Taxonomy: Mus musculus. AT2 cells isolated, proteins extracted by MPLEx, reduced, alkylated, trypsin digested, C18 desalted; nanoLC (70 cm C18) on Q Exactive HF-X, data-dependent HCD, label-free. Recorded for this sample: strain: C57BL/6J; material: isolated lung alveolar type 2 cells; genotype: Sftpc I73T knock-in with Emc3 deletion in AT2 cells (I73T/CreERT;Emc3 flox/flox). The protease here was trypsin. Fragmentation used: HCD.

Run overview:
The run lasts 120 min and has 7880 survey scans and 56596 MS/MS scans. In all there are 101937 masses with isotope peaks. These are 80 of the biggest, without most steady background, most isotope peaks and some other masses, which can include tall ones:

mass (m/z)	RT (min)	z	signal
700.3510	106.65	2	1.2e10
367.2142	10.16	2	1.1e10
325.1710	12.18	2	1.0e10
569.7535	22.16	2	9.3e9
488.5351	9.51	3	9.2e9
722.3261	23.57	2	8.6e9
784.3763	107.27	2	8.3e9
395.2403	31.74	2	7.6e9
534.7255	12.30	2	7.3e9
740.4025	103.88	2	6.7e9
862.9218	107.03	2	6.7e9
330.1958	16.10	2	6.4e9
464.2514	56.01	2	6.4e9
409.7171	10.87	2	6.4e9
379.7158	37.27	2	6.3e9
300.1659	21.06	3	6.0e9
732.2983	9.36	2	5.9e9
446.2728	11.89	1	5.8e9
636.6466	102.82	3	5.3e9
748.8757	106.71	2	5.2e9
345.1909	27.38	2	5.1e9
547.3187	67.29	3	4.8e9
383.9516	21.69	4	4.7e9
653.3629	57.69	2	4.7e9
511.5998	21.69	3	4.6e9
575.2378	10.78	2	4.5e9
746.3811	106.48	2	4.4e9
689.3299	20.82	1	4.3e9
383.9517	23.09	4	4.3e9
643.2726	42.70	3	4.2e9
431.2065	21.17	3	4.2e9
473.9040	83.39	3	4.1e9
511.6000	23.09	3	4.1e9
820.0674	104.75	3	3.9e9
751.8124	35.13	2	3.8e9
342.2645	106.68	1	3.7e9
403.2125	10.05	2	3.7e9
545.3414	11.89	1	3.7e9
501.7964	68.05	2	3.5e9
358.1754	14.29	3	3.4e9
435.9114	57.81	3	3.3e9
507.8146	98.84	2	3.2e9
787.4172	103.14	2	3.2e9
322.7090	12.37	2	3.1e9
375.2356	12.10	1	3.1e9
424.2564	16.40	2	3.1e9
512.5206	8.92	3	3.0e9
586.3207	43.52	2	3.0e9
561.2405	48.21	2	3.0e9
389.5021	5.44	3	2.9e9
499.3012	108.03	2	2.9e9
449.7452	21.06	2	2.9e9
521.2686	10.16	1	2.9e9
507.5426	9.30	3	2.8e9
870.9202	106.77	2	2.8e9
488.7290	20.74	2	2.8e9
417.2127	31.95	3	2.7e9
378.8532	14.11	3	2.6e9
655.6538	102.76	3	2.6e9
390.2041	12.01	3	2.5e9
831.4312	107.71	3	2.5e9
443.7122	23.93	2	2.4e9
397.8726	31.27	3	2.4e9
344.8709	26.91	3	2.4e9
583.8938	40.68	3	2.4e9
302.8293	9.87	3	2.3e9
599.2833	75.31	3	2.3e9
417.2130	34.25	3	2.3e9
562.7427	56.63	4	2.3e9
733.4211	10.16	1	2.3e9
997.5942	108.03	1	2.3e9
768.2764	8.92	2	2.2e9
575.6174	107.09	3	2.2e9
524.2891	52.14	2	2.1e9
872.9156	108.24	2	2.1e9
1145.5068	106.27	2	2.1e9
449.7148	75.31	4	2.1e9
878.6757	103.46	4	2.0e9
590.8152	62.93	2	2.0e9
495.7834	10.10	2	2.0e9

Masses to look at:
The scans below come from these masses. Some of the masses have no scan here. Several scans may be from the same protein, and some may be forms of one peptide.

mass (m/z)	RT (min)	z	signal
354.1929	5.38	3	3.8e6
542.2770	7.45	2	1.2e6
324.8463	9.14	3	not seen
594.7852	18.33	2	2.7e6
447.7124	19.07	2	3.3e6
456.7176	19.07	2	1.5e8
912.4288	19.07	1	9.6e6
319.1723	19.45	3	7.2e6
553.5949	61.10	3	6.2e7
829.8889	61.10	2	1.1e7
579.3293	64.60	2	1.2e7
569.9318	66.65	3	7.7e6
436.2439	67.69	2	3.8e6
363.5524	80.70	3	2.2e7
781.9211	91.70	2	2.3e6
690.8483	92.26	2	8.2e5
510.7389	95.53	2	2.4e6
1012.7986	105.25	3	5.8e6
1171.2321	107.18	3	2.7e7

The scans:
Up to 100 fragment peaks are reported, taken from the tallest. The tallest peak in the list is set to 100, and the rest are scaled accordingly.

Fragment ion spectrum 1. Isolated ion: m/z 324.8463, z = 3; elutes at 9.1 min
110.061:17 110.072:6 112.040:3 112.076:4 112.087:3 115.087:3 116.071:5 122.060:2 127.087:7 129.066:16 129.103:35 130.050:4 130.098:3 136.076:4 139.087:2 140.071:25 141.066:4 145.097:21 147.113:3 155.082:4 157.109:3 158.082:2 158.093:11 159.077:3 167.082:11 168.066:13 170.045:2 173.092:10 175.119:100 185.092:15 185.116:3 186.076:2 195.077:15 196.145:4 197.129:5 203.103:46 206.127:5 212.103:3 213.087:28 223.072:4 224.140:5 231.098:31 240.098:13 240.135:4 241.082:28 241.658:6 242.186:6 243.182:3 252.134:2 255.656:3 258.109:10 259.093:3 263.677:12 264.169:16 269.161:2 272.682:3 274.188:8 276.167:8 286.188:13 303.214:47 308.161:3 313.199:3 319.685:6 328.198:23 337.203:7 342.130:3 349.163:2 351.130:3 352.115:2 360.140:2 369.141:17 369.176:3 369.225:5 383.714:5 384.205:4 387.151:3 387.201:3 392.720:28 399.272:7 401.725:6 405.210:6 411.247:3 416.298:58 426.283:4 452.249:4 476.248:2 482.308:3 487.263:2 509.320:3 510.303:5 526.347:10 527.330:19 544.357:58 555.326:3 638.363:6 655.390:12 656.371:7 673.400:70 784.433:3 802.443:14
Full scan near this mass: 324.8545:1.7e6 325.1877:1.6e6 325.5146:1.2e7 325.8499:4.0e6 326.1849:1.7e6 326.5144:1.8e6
Explained peaks: -
Best match: unknown

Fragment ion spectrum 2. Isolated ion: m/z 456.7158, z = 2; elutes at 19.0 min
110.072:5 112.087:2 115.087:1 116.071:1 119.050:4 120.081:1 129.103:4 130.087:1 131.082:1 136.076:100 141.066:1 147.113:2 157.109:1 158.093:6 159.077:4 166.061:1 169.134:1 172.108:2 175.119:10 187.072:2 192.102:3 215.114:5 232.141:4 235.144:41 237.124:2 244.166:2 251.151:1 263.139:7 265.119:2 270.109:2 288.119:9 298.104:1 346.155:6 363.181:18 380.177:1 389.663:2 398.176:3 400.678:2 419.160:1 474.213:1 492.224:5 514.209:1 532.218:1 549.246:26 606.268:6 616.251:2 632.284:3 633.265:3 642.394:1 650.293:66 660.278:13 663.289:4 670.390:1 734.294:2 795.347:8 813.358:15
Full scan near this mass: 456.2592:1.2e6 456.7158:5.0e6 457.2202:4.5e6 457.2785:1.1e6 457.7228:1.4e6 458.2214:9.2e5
Explained peaks: 175.119 -> y1 +R, 232.141 -> y2 +G, 363.181 -> y3 +M, 492.224 -> y4 +E, 549.246 -> y5 +G, 650.293 -> y6 +T, 813.358 -> y7 +Y, 263.139 -> b2 +VY, 157.109 -> y1-H2O, 158.093 -> y1-NH3, 215.114 -> y2-NH3, 346.155 -> y3-NH3, 474.213 -> y4-H2O, 532.218 -> y5-NH3, 632.284 -> y6-H2O, 633.265 -> y6-NH3, 795.347 -> y7-H2O, 398.176 -> y7-H2O 2+, 235.144 -> a2, 131.082 -> int TG-CO, 141.066 -> int TG-H2O, 159.077 -> int TG, 187.072 -> int GE, 237.124 -> int YT-CO, 265.119 -> int YT, 270.109 -> int TGE-H2O, 288.119 -> int TGE, 419.160 -> int TGEM, 112.087 -> imm R-NH3, 136.076 -> imm Y
Best match: VYTGEMGR - 0.99
Source protein: NADPH--cytochrome P450 reductase (Por, P37040)

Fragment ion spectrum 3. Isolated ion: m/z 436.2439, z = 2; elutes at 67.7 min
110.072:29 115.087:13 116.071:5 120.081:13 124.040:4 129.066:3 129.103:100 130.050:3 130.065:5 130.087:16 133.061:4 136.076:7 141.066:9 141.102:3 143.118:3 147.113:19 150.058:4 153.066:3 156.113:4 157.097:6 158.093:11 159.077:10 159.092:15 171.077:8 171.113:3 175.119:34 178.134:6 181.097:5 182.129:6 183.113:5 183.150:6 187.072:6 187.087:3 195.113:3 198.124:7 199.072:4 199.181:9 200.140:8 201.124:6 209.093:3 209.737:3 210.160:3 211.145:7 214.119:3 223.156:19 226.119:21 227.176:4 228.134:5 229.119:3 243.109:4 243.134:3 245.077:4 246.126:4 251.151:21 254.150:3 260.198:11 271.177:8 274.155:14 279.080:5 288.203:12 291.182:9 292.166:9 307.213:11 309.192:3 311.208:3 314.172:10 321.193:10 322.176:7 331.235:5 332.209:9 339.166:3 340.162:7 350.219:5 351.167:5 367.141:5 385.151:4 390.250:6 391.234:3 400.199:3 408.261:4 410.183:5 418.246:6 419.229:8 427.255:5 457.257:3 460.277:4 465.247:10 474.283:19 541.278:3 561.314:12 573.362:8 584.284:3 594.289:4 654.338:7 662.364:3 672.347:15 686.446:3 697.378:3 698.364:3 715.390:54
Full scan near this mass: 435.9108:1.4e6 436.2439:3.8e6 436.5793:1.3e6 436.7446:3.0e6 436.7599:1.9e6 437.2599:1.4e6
Explained peaks: 175.119 -> y1 +R, 288.203 -> y2 +L, 474.283 -> y3 +W, 561.314 -> y4 +S, 715.390 -> y6 +AT[Dehydrated], 157.097 -> b2 +GV, 228.134 -> b3 +A, 584.284 -> b6 +T[Dehydrated]SW, 158.093 -> y1-NH3, 271.177 -> y2-NH3, 457.257 -> y3-NH3, 698.364 -> y6-NH3, 129.103 -> a2, 200.140 -> a3, 254.150 -> int VAT[Dehydrated], 159.092 -> imm W
Best match: GVAT[Dehydrated]SWLR - 0.85
Source protein: NADPH--cytochrome P450 reductase (Por, P37040)

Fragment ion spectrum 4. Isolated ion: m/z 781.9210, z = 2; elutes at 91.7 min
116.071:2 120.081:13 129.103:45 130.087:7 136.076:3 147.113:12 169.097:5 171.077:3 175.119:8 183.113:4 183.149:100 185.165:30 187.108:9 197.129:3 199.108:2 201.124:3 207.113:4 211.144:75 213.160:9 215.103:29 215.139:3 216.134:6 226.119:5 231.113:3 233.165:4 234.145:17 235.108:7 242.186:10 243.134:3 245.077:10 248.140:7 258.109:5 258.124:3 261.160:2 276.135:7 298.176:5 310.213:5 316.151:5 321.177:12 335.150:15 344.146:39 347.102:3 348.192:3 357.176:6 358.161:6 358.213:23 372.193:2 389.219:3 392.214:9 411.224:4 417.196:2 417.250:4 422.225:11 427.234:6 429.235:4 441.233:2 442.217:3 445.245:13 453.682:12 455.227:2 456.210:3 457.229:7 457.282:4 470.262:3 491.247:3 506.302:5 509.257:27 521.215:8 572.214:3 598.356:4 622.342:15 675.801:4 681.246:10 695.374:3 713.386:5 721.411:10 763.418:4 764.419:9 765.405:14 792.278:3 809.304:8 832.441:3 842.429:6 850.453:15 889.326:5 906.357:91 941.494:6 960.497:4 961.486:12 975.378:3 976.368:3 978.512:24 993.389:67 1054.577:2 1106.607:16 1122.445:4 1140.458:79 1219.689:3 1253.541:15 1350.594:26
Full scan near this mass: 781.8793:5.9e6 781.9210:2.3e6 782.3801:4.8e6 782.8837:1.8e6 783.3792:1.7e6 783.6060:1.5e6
Explained peaks: 147.113 -> y1 +K, 234.145 -> y2 +S, 321.177 -> y3 +S, 422.225 -> y4 +T, 509.257 -> y5 +S, 622.342 -> y6 +I, 721.411 -> y7 +V, 850.453 -> y8 +E, 978.512 -> y9 +Q, 1106.607 -> y10 +K, 1219.689 -> y11 +L, 215.103 -> b2 +VD, 344.146 -> b3 +E, 457.229 -> b4 +L, 713.386 -> b6 +KQ, 842.429 -> b7 +E, 941.494 -> b8 +V, 1054.577 -> b9 +I, 129.103 -> y1-H2O, 130.087 -> y1-NH3, 216.134 -> y2-H2O, 491.247 -> y5-H2O, 832.441 -> y8-H2O, 960.497 -> y9-H2O, 961.486 -> y9-NH3, 695.374 -> b6-H2O, 187.108 -> a2, 316.151 -> a3, 429.235 -> a4, 357.176 -> int QEV, 358.161 -> int DEL, 470.262 -> int QEVI
Best match: VDELKQEVISTSSK - 0.99
Source protein: Small ribosomal subunit protein RACK1 (Rack1, P68040)

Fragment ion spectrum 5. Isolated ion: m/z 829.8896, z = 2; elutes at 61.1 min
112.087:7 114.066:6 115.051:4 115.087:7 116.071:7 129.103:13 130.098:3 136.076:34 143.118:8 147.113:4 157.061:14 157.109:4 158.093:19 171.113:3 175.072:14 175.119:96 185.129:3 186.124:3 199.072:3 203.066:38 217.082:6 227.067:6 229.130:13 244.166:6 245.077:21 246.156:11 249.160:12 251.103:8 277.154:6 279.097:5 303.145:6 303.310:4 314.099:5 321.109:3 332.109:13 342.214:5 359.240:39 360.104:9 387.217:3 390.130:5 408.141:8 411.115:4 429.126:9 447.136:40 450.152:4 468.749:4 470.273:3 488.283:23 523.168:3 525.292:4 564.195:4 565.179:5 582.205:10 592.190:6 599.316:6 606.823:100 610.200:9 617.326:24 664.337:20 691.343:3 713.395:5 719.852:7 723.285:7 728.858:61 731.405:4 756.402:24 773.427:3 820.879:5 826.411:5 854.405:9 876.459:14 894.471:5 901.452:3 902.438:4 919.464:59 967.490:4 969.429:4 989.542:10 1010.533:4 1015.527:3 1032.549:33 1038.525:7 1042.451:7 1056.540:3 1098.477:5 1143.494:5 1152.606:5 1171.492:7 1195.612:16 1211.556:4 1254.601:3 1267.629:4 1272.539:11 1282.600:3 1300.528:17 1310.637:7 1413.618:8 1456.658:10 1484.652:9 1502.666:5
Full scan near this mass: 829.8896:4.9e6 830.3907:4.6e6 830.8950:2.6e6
Explained peaks: 175.119 -> y1 +R, 246.156 -> y2 +A, 359.240 -> y3 +L, 488.283 -> y4 +E, 617.326 -> y5 +E, 773.427 -> y6 +R, 387.217 -> y6 2+, 468.749 -> y7 2+ +Y, 525.292 -> y8 2+ +L, 606.823 -> y9 2+ +Y, 664.337 -> y10 2+ +D, 728.858 -> y11 2+ +E, 203.066 -> b2 +SD, 332.109 -> b3 +E, 447.136 -> b4 +D, 610.200 -> b5 +Y, 723.285 -> b6 +L, 1042.451 -> b8 +YR, 1171.492 -> b9 +E, 1300.528 -> b10 +E, 1413.618 -> b11 +L, 1484.652 -> b12 +A, 157.109 -> y1-H2O, 158.093 -> y1-NH3, 229.130 -> y2-NH3, 342.214 -> y3-NH3, 470.273 -> y4-H2O, 599.316 -> y5-H2O, 756.402 -> y6-NH3, 919.464 -> y7-NH3, 1032.549 -> y8-NH3, 1195.612 -> y9-NH3, 1310.637 -> y10-NH3, 719.852 -> y11-H2O 2+, 314.099 -> b3-H2O, 429.126 -> b4-H2O, 592.190 -> b5-H2O, 175.072 -> a2, 582.205 -> a5, 1143.494 -> a9, 1272.539 -> a10, 1456.658 -> a12, 820.879 -> prec-H2O 2+, 185.129 -> int LA, 217.082 -> int DE-CO, 227.067 -> int DE-H2O, 245.077 -> int DE, 249.160 -> int YL-CO, 251.103 -> int DY-CO, 277.154 -> int YL, 279.097 -> int DY, 360.104 -> int DED, 390.130 -> int EDY-H2O, 408.141 -> int EDY, 523.168 -> int DEDY, 112.087 -> imm R-NH3, 136.076 -> imm Y
Best match: SDEDYLYREELAR - 0.99
Source protein: NADPH--cytochrome P450 reductase (Por, P37040)

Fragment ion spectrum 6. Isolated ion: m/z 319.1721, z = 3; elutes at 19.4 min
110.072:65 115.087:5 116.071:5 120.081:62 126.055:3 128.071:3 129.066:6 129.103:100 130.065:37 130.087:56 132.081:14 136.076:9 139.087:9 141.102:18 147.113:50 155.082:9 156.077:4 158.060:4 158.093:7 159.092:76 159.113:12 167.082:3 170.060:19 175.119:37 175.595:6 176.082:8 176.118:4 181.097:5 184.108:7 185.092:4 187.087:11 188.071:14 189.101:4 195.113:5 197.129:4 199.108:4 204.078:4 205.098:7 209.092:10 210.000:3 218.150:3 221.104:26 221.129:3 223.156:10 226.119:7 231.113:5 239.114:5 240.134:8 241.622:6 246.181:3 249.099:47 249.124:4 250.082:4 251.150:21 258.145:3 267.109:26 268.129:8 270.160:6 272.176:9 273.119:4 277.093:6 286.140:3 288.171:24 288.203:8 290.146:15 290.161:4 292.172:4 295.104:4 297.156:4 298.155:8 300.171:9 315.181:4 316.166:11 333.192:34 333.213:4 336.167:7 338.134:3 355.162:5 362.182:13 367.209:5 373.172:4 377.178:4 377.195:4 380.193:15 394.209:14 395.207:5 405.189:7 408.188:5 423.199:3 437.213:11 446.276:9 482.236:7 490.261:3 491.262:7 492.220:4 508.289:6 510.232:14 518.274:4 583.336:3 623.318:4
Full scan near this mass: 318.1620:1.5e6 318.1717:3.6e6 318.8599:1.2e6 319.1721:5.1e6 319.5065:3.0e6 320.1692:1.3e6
Explained peaks: 147.113 -> y1 +K, 333.192 -> y2 +W, 446.276 -> y3 +L, 583.336 -> y4 +H, 292.172 -> y4 2+, 373.172 -> b3 +DKE, 187.087 -> b3 2+, 510.232 -> b4 +H, 623.318 -> b5 +L, 129.103 -> y1-H2O, 130.087 -> y1-NH3, 315.181 -> y2-H2O, 316.166 -> y2-NH3, 226.119 -> b2-H2O, 355.162 -> b3-H2O, 492.220 -> b4-H2O, 482.236 -> a4, 362.182 -> int EHL-H2O, 377.195 -> int KEH-H2O, 380.193 -> int EHL, 395.207 -> int KEH, 508.289 -> int KEHL, 110.072 -> imm H, 159.092 -> imm W
Best match: DKEHLWK - 0.90
Source protein: NADPH--cytochrome P450 reductase (Por, P37040)

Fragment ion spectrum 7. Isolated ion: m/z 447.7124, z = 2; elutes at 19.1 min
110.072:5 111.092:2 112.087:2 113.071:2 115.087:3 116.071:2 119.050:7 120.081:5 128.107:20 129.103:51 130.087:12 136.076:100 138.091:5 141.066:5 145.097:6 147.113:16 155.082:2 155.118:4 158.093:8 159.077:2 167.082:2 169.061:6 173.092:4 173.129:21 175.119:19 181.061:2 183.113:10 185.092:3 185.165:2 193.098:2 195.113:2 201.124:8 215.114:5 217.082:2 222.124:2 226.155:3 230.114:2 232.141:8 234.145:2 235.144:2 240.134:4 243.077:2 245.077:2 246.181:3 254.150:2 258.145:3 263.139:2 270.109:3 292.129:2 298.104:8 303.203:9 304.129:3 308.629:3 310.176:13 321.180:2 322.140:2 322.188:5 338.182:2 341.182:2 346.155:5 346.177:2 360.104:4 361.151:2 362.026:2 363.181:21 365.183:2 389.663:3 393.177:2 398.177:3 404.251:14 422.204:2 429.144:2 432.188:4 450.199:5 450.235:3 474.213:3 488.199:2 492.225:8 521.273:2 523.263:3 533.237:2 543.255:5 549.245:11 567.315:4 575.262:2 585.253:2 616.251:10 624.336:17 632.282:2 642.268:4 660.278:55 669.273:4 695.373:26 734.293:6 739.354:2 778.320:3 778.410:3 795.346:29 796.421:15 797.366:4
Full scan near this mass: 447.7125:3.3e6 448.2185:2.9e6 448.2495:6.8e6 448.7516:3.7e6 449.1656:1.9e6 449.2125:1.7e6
Against scan 2, the neutral mass is about 18.01 Da lighter. Shared peaks include scan 2's b2, y1, y2, y3, y4 and y5. Moved by the same mass: that scan's y6 to 632.282, y7 to 795.346.
Explained peaks: 175.119 -> y1 +R, 232.141 -> y2 +G, 363.181 -> y3 +M, 492.225 -> y4 +E, 549.245 -> y5 +G, 632.282 -> y6 +T[Dehydrated], 795.346 -> y7 +Y, 398.177 -> y7 2+, 263.139 -> b2 +VY, 346.177 -> b3 +T[Dehydrated], 158.093 -> y1-NH3, 215.114 -> y2-NH3, 346.155 -> y3-NH3, 474.213 -> y4-H2O, 778.320 -> y7-NH3, 389.663 -> y7-NH3 2+, 235.144 -> a2, 270.109 -> int T[Dehydrated]GE, 304.129 -> int YT[Dehydrated]G, 112.087 -> imm R-NH3, 136.076 -> imm Y
Best match: VYT[Dehydrated]GEMGR - 0.90
Source protein: NADPH--cytochrome P450 reductase (Por, P37040)

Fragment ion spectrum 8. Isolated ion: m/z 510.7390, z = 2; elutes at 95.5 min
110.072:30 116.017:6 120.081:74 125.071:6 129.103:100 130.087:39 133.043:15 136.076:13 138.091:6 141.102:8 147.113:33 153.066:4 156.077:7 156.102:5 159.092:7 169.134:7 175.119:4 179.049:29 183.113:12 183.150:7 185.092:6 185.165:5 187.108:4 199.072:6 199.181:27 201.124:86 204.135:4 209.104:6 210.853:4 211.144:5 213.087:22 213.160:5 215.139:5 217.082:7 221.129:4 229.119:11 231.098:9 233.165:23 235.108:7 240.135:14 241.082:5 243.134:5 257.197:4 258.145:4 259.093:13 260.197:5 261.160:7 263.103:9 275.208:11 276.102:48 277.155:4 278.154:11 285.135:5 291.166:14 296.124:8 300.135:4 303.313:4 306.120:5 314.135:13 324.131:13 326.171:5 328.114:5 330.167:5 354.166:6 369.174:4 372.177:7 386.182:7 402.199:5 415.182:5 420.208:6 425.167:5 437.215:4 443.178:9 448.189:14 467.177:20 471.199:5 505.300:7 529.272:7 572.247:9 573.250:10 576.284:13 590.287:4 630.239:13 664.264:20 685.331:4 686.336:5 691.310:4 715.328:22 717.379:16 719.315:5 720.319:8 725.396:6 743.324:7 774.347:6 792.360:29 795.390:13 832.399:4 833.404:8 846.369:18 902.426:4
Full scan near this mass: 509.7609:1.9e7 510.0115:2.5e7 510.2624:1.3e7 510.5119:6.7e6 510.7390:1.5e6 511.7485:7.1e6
Explained peaks: 147.113 -> y1 +K, 204.135 -> y2 +G, 291.166 -> y3 +S, 300.135 -> b5 2+, 129.103 -> y1-H2O, 130.087 -> y1-NH3, 187.108 -> y2-NH3
Best match: KPEDEMSGK - 0.90
Source protein: LIM and calponin homology domains-containing protein 1 (Limch1, Q3UH68)

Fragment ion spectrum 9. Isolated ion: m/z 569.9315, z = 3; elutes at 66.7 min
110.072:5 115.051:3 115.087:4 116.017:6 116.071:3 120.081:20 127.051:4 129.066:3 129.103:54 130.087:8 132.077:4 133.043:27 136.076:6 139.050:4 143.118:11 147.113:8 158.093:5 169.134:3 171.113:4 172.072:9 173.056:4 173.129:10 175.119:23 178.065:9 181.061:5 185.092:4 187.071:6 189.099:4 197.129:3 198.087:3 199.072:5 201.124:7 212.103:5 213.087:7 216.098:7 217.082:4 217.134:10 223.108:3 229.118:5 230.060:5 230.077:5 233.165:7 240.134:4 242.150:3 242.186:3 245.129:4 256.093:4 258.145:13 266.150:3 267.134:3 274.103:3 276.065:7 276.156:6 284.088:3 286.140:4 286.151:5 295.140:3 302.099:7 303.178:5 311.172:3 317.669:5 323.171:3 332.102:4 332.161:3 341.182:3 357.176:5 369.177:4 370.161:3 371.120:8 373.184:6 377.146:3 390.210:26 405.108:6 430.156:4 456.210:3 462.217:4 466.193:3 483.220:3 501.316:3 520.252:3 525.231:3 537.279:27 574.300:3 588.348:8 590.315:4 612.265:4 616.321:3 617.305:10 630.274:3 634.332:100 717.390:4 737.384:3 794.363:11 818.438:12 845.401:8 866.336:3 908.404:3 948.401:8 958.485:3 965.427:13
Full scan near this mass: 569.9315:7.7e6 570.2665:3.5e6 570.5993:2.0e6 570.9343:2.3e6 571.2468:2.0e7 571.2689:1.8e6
Explained peaks: 175.119 -> y1 +R, 303.178 -> y2 +Q, 390.210 -> y3 +S, 537.279 -> y4 +F, 634.332 -> y5 +P, 317.669 -> y5 2+, 794.363 -> y6 +C[Carbamidomethyl], 908.404 -> y7 +N, 965.427 -> y8 +G, 483.220 -> y8 2+, 129.066 -> b2 +AG, 242.150 -> b3 +I, 357.176 -> b4 +D, 630.274 -> b7 +GES, 158.093 -> y1-NH3, 286.151 -> y2-NH3, 373.184 -> y3-NH3, 520.252 -> y4-NH3, 616.321 -> y5-H2O, 617.305 -> y5-NH3, 948.401 -> y8-NH3, 525.231 -> b6-H2O, 612.265 -> b7-H2O, 240.134 -> int SIG-H2O, 256.093 -> int GES-H2O, 258.145 -> int SIG, 274.103 -> int GES, 284.088 -> int DGE-H2O, 286.140 -> int GID, 302.099 -> int DGE, 332.102 -> int GNC[Carbamidomethyl], 332.161 -> int PFS, 120.081 -> imm F, 133.043 -> imm C(cam)
Best match: AGIDGESIGNC[Carbamidomethyl]PFSQR - 0.99
Source protein: Chloride intracellular channel protein 5 (Clic5, Q8BXK9)

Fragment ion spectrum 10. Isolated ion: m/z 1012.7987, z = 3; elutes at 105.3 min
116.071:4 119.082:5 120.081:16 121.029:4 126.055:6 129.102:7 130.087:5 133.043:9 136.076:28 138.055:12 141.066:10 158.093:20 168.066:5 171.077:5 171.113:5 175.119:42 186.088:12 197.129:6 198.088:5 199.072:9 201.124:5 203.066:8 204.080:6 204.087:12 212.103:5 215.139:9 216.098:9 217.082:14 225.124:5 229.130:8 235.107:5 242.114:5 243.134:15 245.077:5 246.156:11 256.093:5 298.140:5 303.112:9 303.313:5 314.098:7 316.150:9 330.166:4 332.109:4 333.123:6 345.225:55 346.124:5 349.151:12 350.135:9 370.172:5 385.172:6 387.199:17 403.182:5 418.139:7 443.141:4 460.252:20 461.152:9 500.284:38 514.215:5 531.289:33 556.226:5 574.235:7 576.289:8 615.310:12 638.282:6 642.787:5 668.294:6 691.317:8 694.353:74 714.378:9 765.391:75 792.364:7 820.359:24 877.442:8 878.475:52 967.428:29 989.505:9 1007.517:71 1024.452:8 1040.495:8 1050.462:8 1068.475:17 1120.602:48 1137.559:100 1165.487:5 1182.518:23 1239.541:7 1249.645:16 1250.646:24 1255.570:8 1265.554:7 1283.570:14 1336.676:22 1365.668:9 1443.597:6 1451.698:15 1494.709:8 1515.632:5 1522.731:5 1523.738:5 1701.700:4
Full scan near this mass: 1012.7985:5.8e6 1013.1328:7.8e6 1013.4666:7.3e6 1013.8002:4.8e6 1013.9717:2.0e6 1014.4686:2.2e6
Explained peaks: 175.119 -> y1 +R, 246.156 -> y2 +A, 345.225 -> y3 +V, 460.252 -> y4 +D, 531.289 -> y5 +A, 694.353 -> y6 +Y, 765.391 -> y7 +A, 878.475 -> y8 +L, 1007.517 -> y9 +E, 1120.602 -> y10 +I, 1249.645 -> y11 +E, 1336.676 -> y12 +S, 1451.698 -> y13 +D, 1522.731 -> y14 +A, 186.088 -> b2 +NA, 349.151 -> b3 +Y, 576.289 -> b5 +AR, 691.317 -> b6 +D, 820.359 -> b7 +E, 967.428 -> b8 +F, 1068.475 -> b9 +T, 1182.518 -> b10 +N, 1283.570 -> b11 +T, 1443.597 -> b12 +C[Carbamidomethyl], 229.130 -> y2-NH3, 989.505 -> y9-H2O, 1050.462 -> b9-H2O, 1165.487 -> b10-NH3, 1265.554 -> b11-H2O, 158.093 -> a2, 792.364 -> a7, 1255.570 -> a11, 171.113 -> int VA, 198.088 -> int TN-H2O, 199.072 -> int SE-H2O, 203.066 -> int DS, 215.139 -> int EI-CO, 216.098 -> int TN, 217.082 -> int SE, 225.124 -> int EI-H2O, 235.107 -> int AY, 243.134 -> int EI, 245.077 -> int DE, 303.112 -> int C[Carbamidomethyl]AA, 314.098 -> int DSE-H2O, 330.166 -> int SEI, 332.109 -> int DSE, 333.123 -> int TC[Carbamidomethyl]A, 350.135 -> int YAD, 418.139 -> int C[Carbamidomethyl]AAD, 120.081 -> imm F, 133.043 -> imm C(cam), 136.076 -> imm Y, 1250.646 -> y11 M+1, 1523.738 -> y14 M+1
Best match: NAYARDEFTNTC[Carbamidomethyl]AADSEIELAYADVAR - 0.99
Source protein: Chloride intracellular channel protein 5 (Clic5, Q8BXK9)

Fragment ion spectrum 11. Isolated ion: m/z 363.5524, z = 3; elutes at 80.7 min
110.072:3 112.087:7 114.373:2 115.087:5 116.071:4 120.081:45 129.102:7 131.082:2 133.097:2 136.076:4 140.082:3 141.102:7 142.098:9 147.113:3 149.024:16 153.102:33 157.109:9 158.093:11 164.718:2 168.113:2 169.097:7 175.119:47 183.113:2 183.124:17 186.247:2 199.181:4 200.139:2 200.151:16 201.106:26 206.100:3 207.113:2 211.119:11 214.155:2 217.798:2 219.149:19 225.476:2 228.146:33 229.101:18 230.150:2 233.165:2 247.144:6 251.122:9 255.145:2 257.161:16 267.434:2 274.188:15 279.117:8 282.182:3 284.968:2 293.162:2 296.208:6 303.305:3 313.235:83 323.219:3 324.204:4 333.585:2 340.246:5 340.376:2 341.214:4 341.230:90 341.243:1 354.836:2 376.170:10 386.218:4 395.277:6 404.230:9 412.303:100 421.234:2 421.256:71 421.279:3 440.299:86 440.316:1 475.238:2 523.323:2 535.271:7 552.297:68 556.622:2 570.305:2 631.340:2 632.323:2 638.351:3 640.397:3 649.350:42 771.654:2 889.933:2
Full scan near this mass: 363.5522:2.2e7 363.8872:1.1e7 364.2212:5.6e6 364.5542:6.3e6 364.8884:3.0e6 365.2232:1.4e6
Explained peaks: 175.119 -> y1 +R, 274.188 -> y2 +V, 421.256 -> y3 +F, 552.297 -> y4 +M, 649.350 -> y5 +P, 228.146 -> b2 +RA, 341.230 -> b3 +L, 440.299 -> b4 +V, 157.109 -> y1-H2O, 158.093 -> y1-NH3, 257.161 -> y2-NH3, 404.230 -> y3-NH3, 535.271 -> y4-NH3, 632.323 -> y5-NH3, 211.119 -> b2-NH3, 323.219 -> b3-H2O, 324.204 -> b3-NH3, 200.151 -> a2, 313.235 -> a3, 412.303 -> a4, 201.106 -> int PM-CO, 219.149 -> int FV-CO, 229.101 -> int PM, 247.144 -> int FV, 251.122 -> int MF-CO, 279.117 -> int MF, 376.170 -> int PMF, 475.238 -> int VPMF, 112.087 -> imm R-NH3, 120.081 -> imm F
Best match: RALVPMFVR - 0.99
Source protein: NADPH--cytochrome P450 reductase (Por, P37040)

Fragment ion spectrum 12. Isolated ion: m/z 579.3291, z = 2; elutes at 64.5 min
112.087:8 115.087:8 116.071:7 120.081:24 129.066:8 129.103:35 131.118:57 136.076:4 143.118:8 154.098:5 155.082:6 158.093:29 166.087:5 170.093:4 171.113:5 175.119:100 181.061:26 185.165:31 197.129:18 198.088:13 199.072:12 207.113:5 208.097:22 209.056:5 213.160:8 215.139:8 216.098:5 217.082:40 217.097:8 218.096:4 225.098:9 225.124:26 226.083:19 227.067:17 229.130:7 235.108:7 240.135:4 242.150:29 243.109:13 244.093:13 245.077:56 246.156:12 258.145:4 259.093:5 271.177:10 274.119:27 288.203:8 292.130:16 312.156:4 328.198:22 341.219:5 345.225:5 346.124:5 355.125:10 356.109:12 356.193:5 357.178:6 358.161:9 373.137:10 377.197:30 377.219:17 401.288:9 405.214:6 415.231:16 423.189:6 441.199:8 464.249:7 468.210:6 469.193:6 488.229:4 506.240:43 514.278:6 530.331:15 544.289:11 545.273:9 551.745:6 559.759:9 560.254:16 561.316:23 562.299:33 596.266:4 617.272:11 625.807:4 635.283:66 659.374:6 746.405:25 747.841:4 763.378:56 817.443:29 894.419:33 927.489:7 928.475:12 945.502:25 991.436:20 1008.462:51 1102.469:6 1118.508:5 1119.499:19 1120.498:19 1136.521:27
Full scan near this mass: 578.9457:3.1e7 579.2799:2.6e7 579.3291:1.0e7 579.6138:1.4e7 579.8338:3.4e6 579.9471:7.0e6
Explained peaks: 175.119 -> y1 +R, 288.203 -> y2 +L, 401.288 -> y3 +L, 530.331 -> y4 +E, 659.374 -> y5 +E, 746.405 -> y6 +S, 817.443 -> y7 +A, 945.502 -> y8 +Q, 213.160 -> b2 +LV, 341.219 -> b3 +Q, 158.093 -> y1-NH3, 271.177 -> y2-NH3, 927.489 -> y8-H2O, 928.475 -> y8-NH3, 464.249 -> y8-H2O 2+, 514.278 -> y9-NH3 2+, 185.165 -> a2, 346.124 -> int SEE, 112.087 -> imm R-NH3
Best match: LVQASEELLR - 0.99
Source protein: Nucleoside diphosphate kinase 3 (Nme3, Q9WV85)

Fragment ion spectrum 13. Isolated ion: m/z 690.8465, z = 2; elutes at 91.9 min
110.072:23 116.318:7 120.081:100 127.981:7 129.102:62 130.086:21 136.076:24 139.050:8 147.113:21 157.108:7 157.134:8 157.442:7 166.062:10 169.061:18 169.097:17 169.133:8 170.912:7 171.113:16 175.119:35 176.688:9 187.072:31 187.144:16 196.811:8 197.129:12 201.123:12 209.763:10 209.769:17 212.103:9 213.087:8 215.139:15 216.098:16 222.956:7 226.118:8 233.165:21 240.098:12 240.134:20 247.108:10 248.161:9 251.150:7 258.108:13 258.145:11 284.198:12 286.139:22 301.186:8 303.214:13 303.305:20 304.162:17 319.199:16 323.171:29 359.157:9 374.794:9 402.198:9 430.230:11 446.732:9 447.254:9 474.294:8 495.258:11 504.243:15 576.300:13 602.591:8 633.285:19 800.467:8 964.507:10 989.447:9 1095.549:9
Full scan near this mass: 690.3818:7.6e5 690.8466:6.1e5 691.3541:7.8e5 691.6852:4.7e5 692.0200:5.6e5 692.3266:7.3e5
Explained peaks: 147.113 -> y1 +K, 248.161 -> y2 +T, 319.199 -> y3 +A, 447.254 -> y4 +Q, 576.300 -> y5 +E, 964.507 -> y8 +FQI, 1095.549 -> y9 +M, 187.072 -> b2 +EG, 286.139 -> b3 +V, 129.102 -> y1-H2O, 130.086 -> y1-NH3, 301.186 -> y3-H2O, 430.230 -> y4-NH3, 169.061 -> b2-H2O, 258.145 -> a3, 120.081 -> imm F
Best match: EGVMFQIEQATK - 0.99
Source protein: Mammalian ependymin-related protein 1 (Epdr1, Q99M71)

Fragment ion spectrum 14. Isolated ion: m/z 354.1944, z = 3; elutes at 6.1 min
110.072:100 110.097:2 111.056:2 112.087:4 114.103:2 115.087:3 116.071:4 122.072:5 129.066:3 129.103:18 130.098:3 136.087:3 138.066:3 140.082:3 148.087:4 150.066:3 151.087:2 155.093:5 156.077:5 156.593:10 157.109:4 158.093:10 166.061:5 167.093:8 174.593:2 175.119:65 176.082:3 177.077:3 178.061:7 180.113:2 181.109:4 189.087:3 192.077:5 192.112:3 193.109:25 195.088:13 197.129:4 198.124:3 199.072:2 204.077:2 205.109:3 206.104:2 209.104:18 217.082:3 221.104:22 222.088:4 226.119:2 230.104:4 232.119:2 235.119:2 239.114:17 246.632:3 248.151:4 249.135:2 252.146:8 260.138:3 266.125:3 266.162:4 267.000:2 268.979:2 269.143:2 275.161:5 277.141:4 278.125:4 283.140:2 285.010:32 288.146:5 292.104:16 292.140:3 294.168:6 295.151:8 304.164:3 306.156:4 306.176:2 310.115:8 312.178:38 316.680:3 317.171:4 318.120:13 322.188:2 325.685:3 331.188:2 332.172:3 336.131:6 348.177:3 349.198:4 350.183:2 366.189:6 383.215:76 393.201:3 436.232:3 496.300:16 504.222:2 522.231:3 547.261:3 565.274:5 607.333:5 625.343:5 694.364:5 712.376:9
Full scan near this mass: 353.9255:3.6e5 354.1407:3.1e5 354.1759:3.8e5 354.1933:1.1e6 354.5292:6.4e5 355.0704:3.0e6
Explained peaks: 175.119 -> y1 +R, 322.188 -> y2 +F, 436.232 -> y3 +N, 565.274 -> y4 +E, 283.140 -> y4 2+, 496.300 -> b4, 625.343 -> b5 +E, 157.109 -> y1-H2O, 158.093 -> y1-NH3, 547.261 -> y4-H2O, 226.119 -> b2-NH3, 607.333 -> b5-H2O, 112.087 -> imm R-NH3
Best match: KNPRENFR - 0.95
Source protein: a variant or close relative of LIM and calponin homology domains-containing protein 1 (Limch1, Q3UH68)

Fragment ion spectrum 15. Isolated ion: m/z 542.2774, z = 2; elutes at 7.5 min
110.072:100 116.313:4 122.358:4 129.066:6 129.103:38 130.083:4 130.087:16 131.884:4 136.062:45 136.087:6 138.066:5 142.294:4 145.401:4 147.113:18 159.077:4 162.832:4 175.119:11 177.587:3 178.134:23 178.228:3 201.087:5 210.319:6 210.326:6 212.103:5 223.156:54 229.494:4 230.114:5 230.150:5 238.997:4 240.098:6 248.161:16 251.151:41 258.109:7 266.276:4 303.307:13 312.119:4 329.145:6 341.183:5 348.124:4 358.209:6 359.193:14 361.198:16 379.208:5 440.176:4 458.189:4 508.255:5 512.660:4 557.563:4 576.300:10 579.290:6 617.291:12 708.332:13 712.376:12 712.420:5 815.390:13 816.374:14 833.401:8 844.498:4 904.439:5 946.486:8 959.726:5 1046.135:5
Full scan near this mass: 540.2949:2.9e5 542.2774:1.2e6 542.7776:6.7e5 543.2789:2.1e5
Explained peaks: 147.113 -> y1 +K, 248.161 -> y2 +T, 576.300 -> y5 +AEQ, 833.401 -> y7 +QE, 946.486 -> y8 +L, 251.151 -> b2 +HL, 379.208 -> b3 +Q, 508.255 -> b4 +E, 579.290 -> b5 +A, 708.332 -> b6 +E, 129.103 -> y1-H2O, 130.087 -> y1-NH3, 230.150 -> y2-H2O, 358.209 -> y3-H2O, 359.193 -> y3-NH3, 815.390 -> y7-H2O, 816.374 -> y7-NH3, 361.198 -> b3-H2O, 223.156 -> a2, 201.087 -> int EA, 212.103 -> int QT-H2O, 230.114 -> int QT, 240.098 -> int QE-H2O, 258.109 -> int QE, 329.145 -> int QEA, 458.189 -> int QEAE, 110.072 -> imm H
Best match: HLQEAEQTK - 0.99
Source protein: Importin-9 (Ipo9, Q91YE6)

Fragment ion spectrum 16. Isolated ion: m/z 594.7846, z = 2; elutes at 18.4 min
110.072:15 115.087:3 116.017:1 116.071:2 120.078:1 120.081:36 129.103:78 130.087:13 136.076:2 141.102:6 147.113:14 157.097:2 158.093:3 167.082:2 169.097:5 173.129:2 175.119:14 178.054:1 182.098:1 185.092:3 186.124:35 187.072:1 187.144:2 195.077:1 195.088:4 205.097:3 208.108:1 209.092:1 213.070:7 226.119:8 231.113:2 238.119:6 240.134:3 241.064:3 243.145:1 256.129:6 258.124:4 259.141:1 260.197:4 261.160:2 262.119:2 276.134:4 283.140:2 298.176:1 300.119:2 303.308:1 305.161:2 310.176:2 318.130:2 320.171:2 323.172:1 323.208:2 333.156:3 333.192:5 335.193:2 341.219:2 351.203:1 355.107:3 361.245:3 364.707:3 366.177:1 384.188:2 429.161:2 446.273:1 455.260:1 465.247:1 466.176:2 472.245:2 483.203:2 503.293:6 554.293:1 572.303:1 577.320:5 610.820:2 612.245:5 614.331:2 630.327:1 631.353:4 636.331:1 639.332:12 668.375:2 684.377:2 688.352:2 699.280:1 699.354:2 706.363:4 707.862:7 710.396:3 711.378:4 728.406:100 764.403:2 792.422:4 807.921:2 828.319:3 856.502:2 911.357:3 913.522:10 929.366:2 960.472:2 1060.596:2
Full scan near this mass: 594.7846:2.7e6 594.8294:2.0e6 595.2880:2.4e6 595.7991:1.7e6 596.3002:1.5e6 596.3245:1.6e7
Explained peaks: 147.113 -> y1 +K, 260.197 -> y2 +I, 361.245 -> y3 +T, 577.320 -> y5 +SE, 706.363 -> y6 +E, 241.064 -> b2 +C[Pyro-carbamidomethyl]P, 355.107 -> b3 +N, 483.203 -> b4 +K, 612.245 -> b5 +E, 699.280 -> b6 +S, 828.319 -> b7 +E, 929.366 -> b8 +T, 129.103 -> y1-H2O, 130.087 -> y1-NH3, 688.352 -> y6-H2O, 466.176 -> b4-NH3, 911.357 -> b8-H2O, 116.017 -> a1, 213.070 -> a2
Best match: C[Pyro-carbamidomethyl]PNKESETIK - 0.40
Source protein: Integrin beta-1 (Itgb1, P09055), if the peptide is right

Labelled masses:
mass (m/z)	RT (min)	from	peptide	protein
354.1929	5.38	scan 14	KNPRENFR	a variant or close relative of Limch1
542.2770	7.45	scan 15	HLQEAEQTK	Ipo9
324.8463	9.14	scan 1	no label	-
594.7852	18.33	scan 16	C[Pyro-carbamidomethyl]PNKESETIK (only a guess)	Itgb1, if the peptide is right
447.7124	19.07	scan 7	VYT[Dehydrated]GEMGR	Por
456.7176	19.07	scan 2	VYTGEMGR	Por
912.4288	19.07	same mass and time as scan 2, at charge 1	VYTGEMGR	Por
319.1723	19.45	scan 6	DKEHLWK	Por
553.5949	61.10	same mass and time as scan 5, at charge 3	SDEDYLYREELAR	Por
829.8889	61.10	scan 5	SDEDYLYREELAR	Por
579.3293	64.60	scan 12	LVQASEELLR	Nme3
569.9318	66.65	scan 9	AGIDGESIGNC[Carbamidomethyl]PFSQR	Clic5
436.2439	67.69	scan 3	GVAT[Dehydrated]SWLR	Por
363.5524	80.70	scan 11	RALVPMFVR	Por
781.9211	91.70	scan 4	VDELKQEVISTSSK	Rack1
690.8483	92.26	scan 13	EGVMFQIEQATK	Epdr1
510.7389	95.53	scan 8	KPEDEMSGK	Limch1
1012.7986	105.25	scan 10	NAYARDEFTNTC[Carbamidomethyl]AADSEIELAYADVAR	Clic5
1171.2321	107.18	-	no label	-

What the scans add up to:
- Scans 2, 3, 5, 6, 7 and 11: 5 peptides of NADPH--cytochrome P450 reductase (Por, P37040). These scans cover residues 258-265, 488-495, 506-514, 569-581 and 612-618 of its 678 residues.
- Scans 8 and 14: 2 peptides of LIM and calponin homology domains-containing protein 1 (Limch1, Q3UH68) or of its close relatives.
- Scans 9 and 10: 2 peptides of Chloride intracellular channel protein 5 (Clic5, Q8BXK9). These scans cover residues 22-37 and 220-246 of its 251 residues.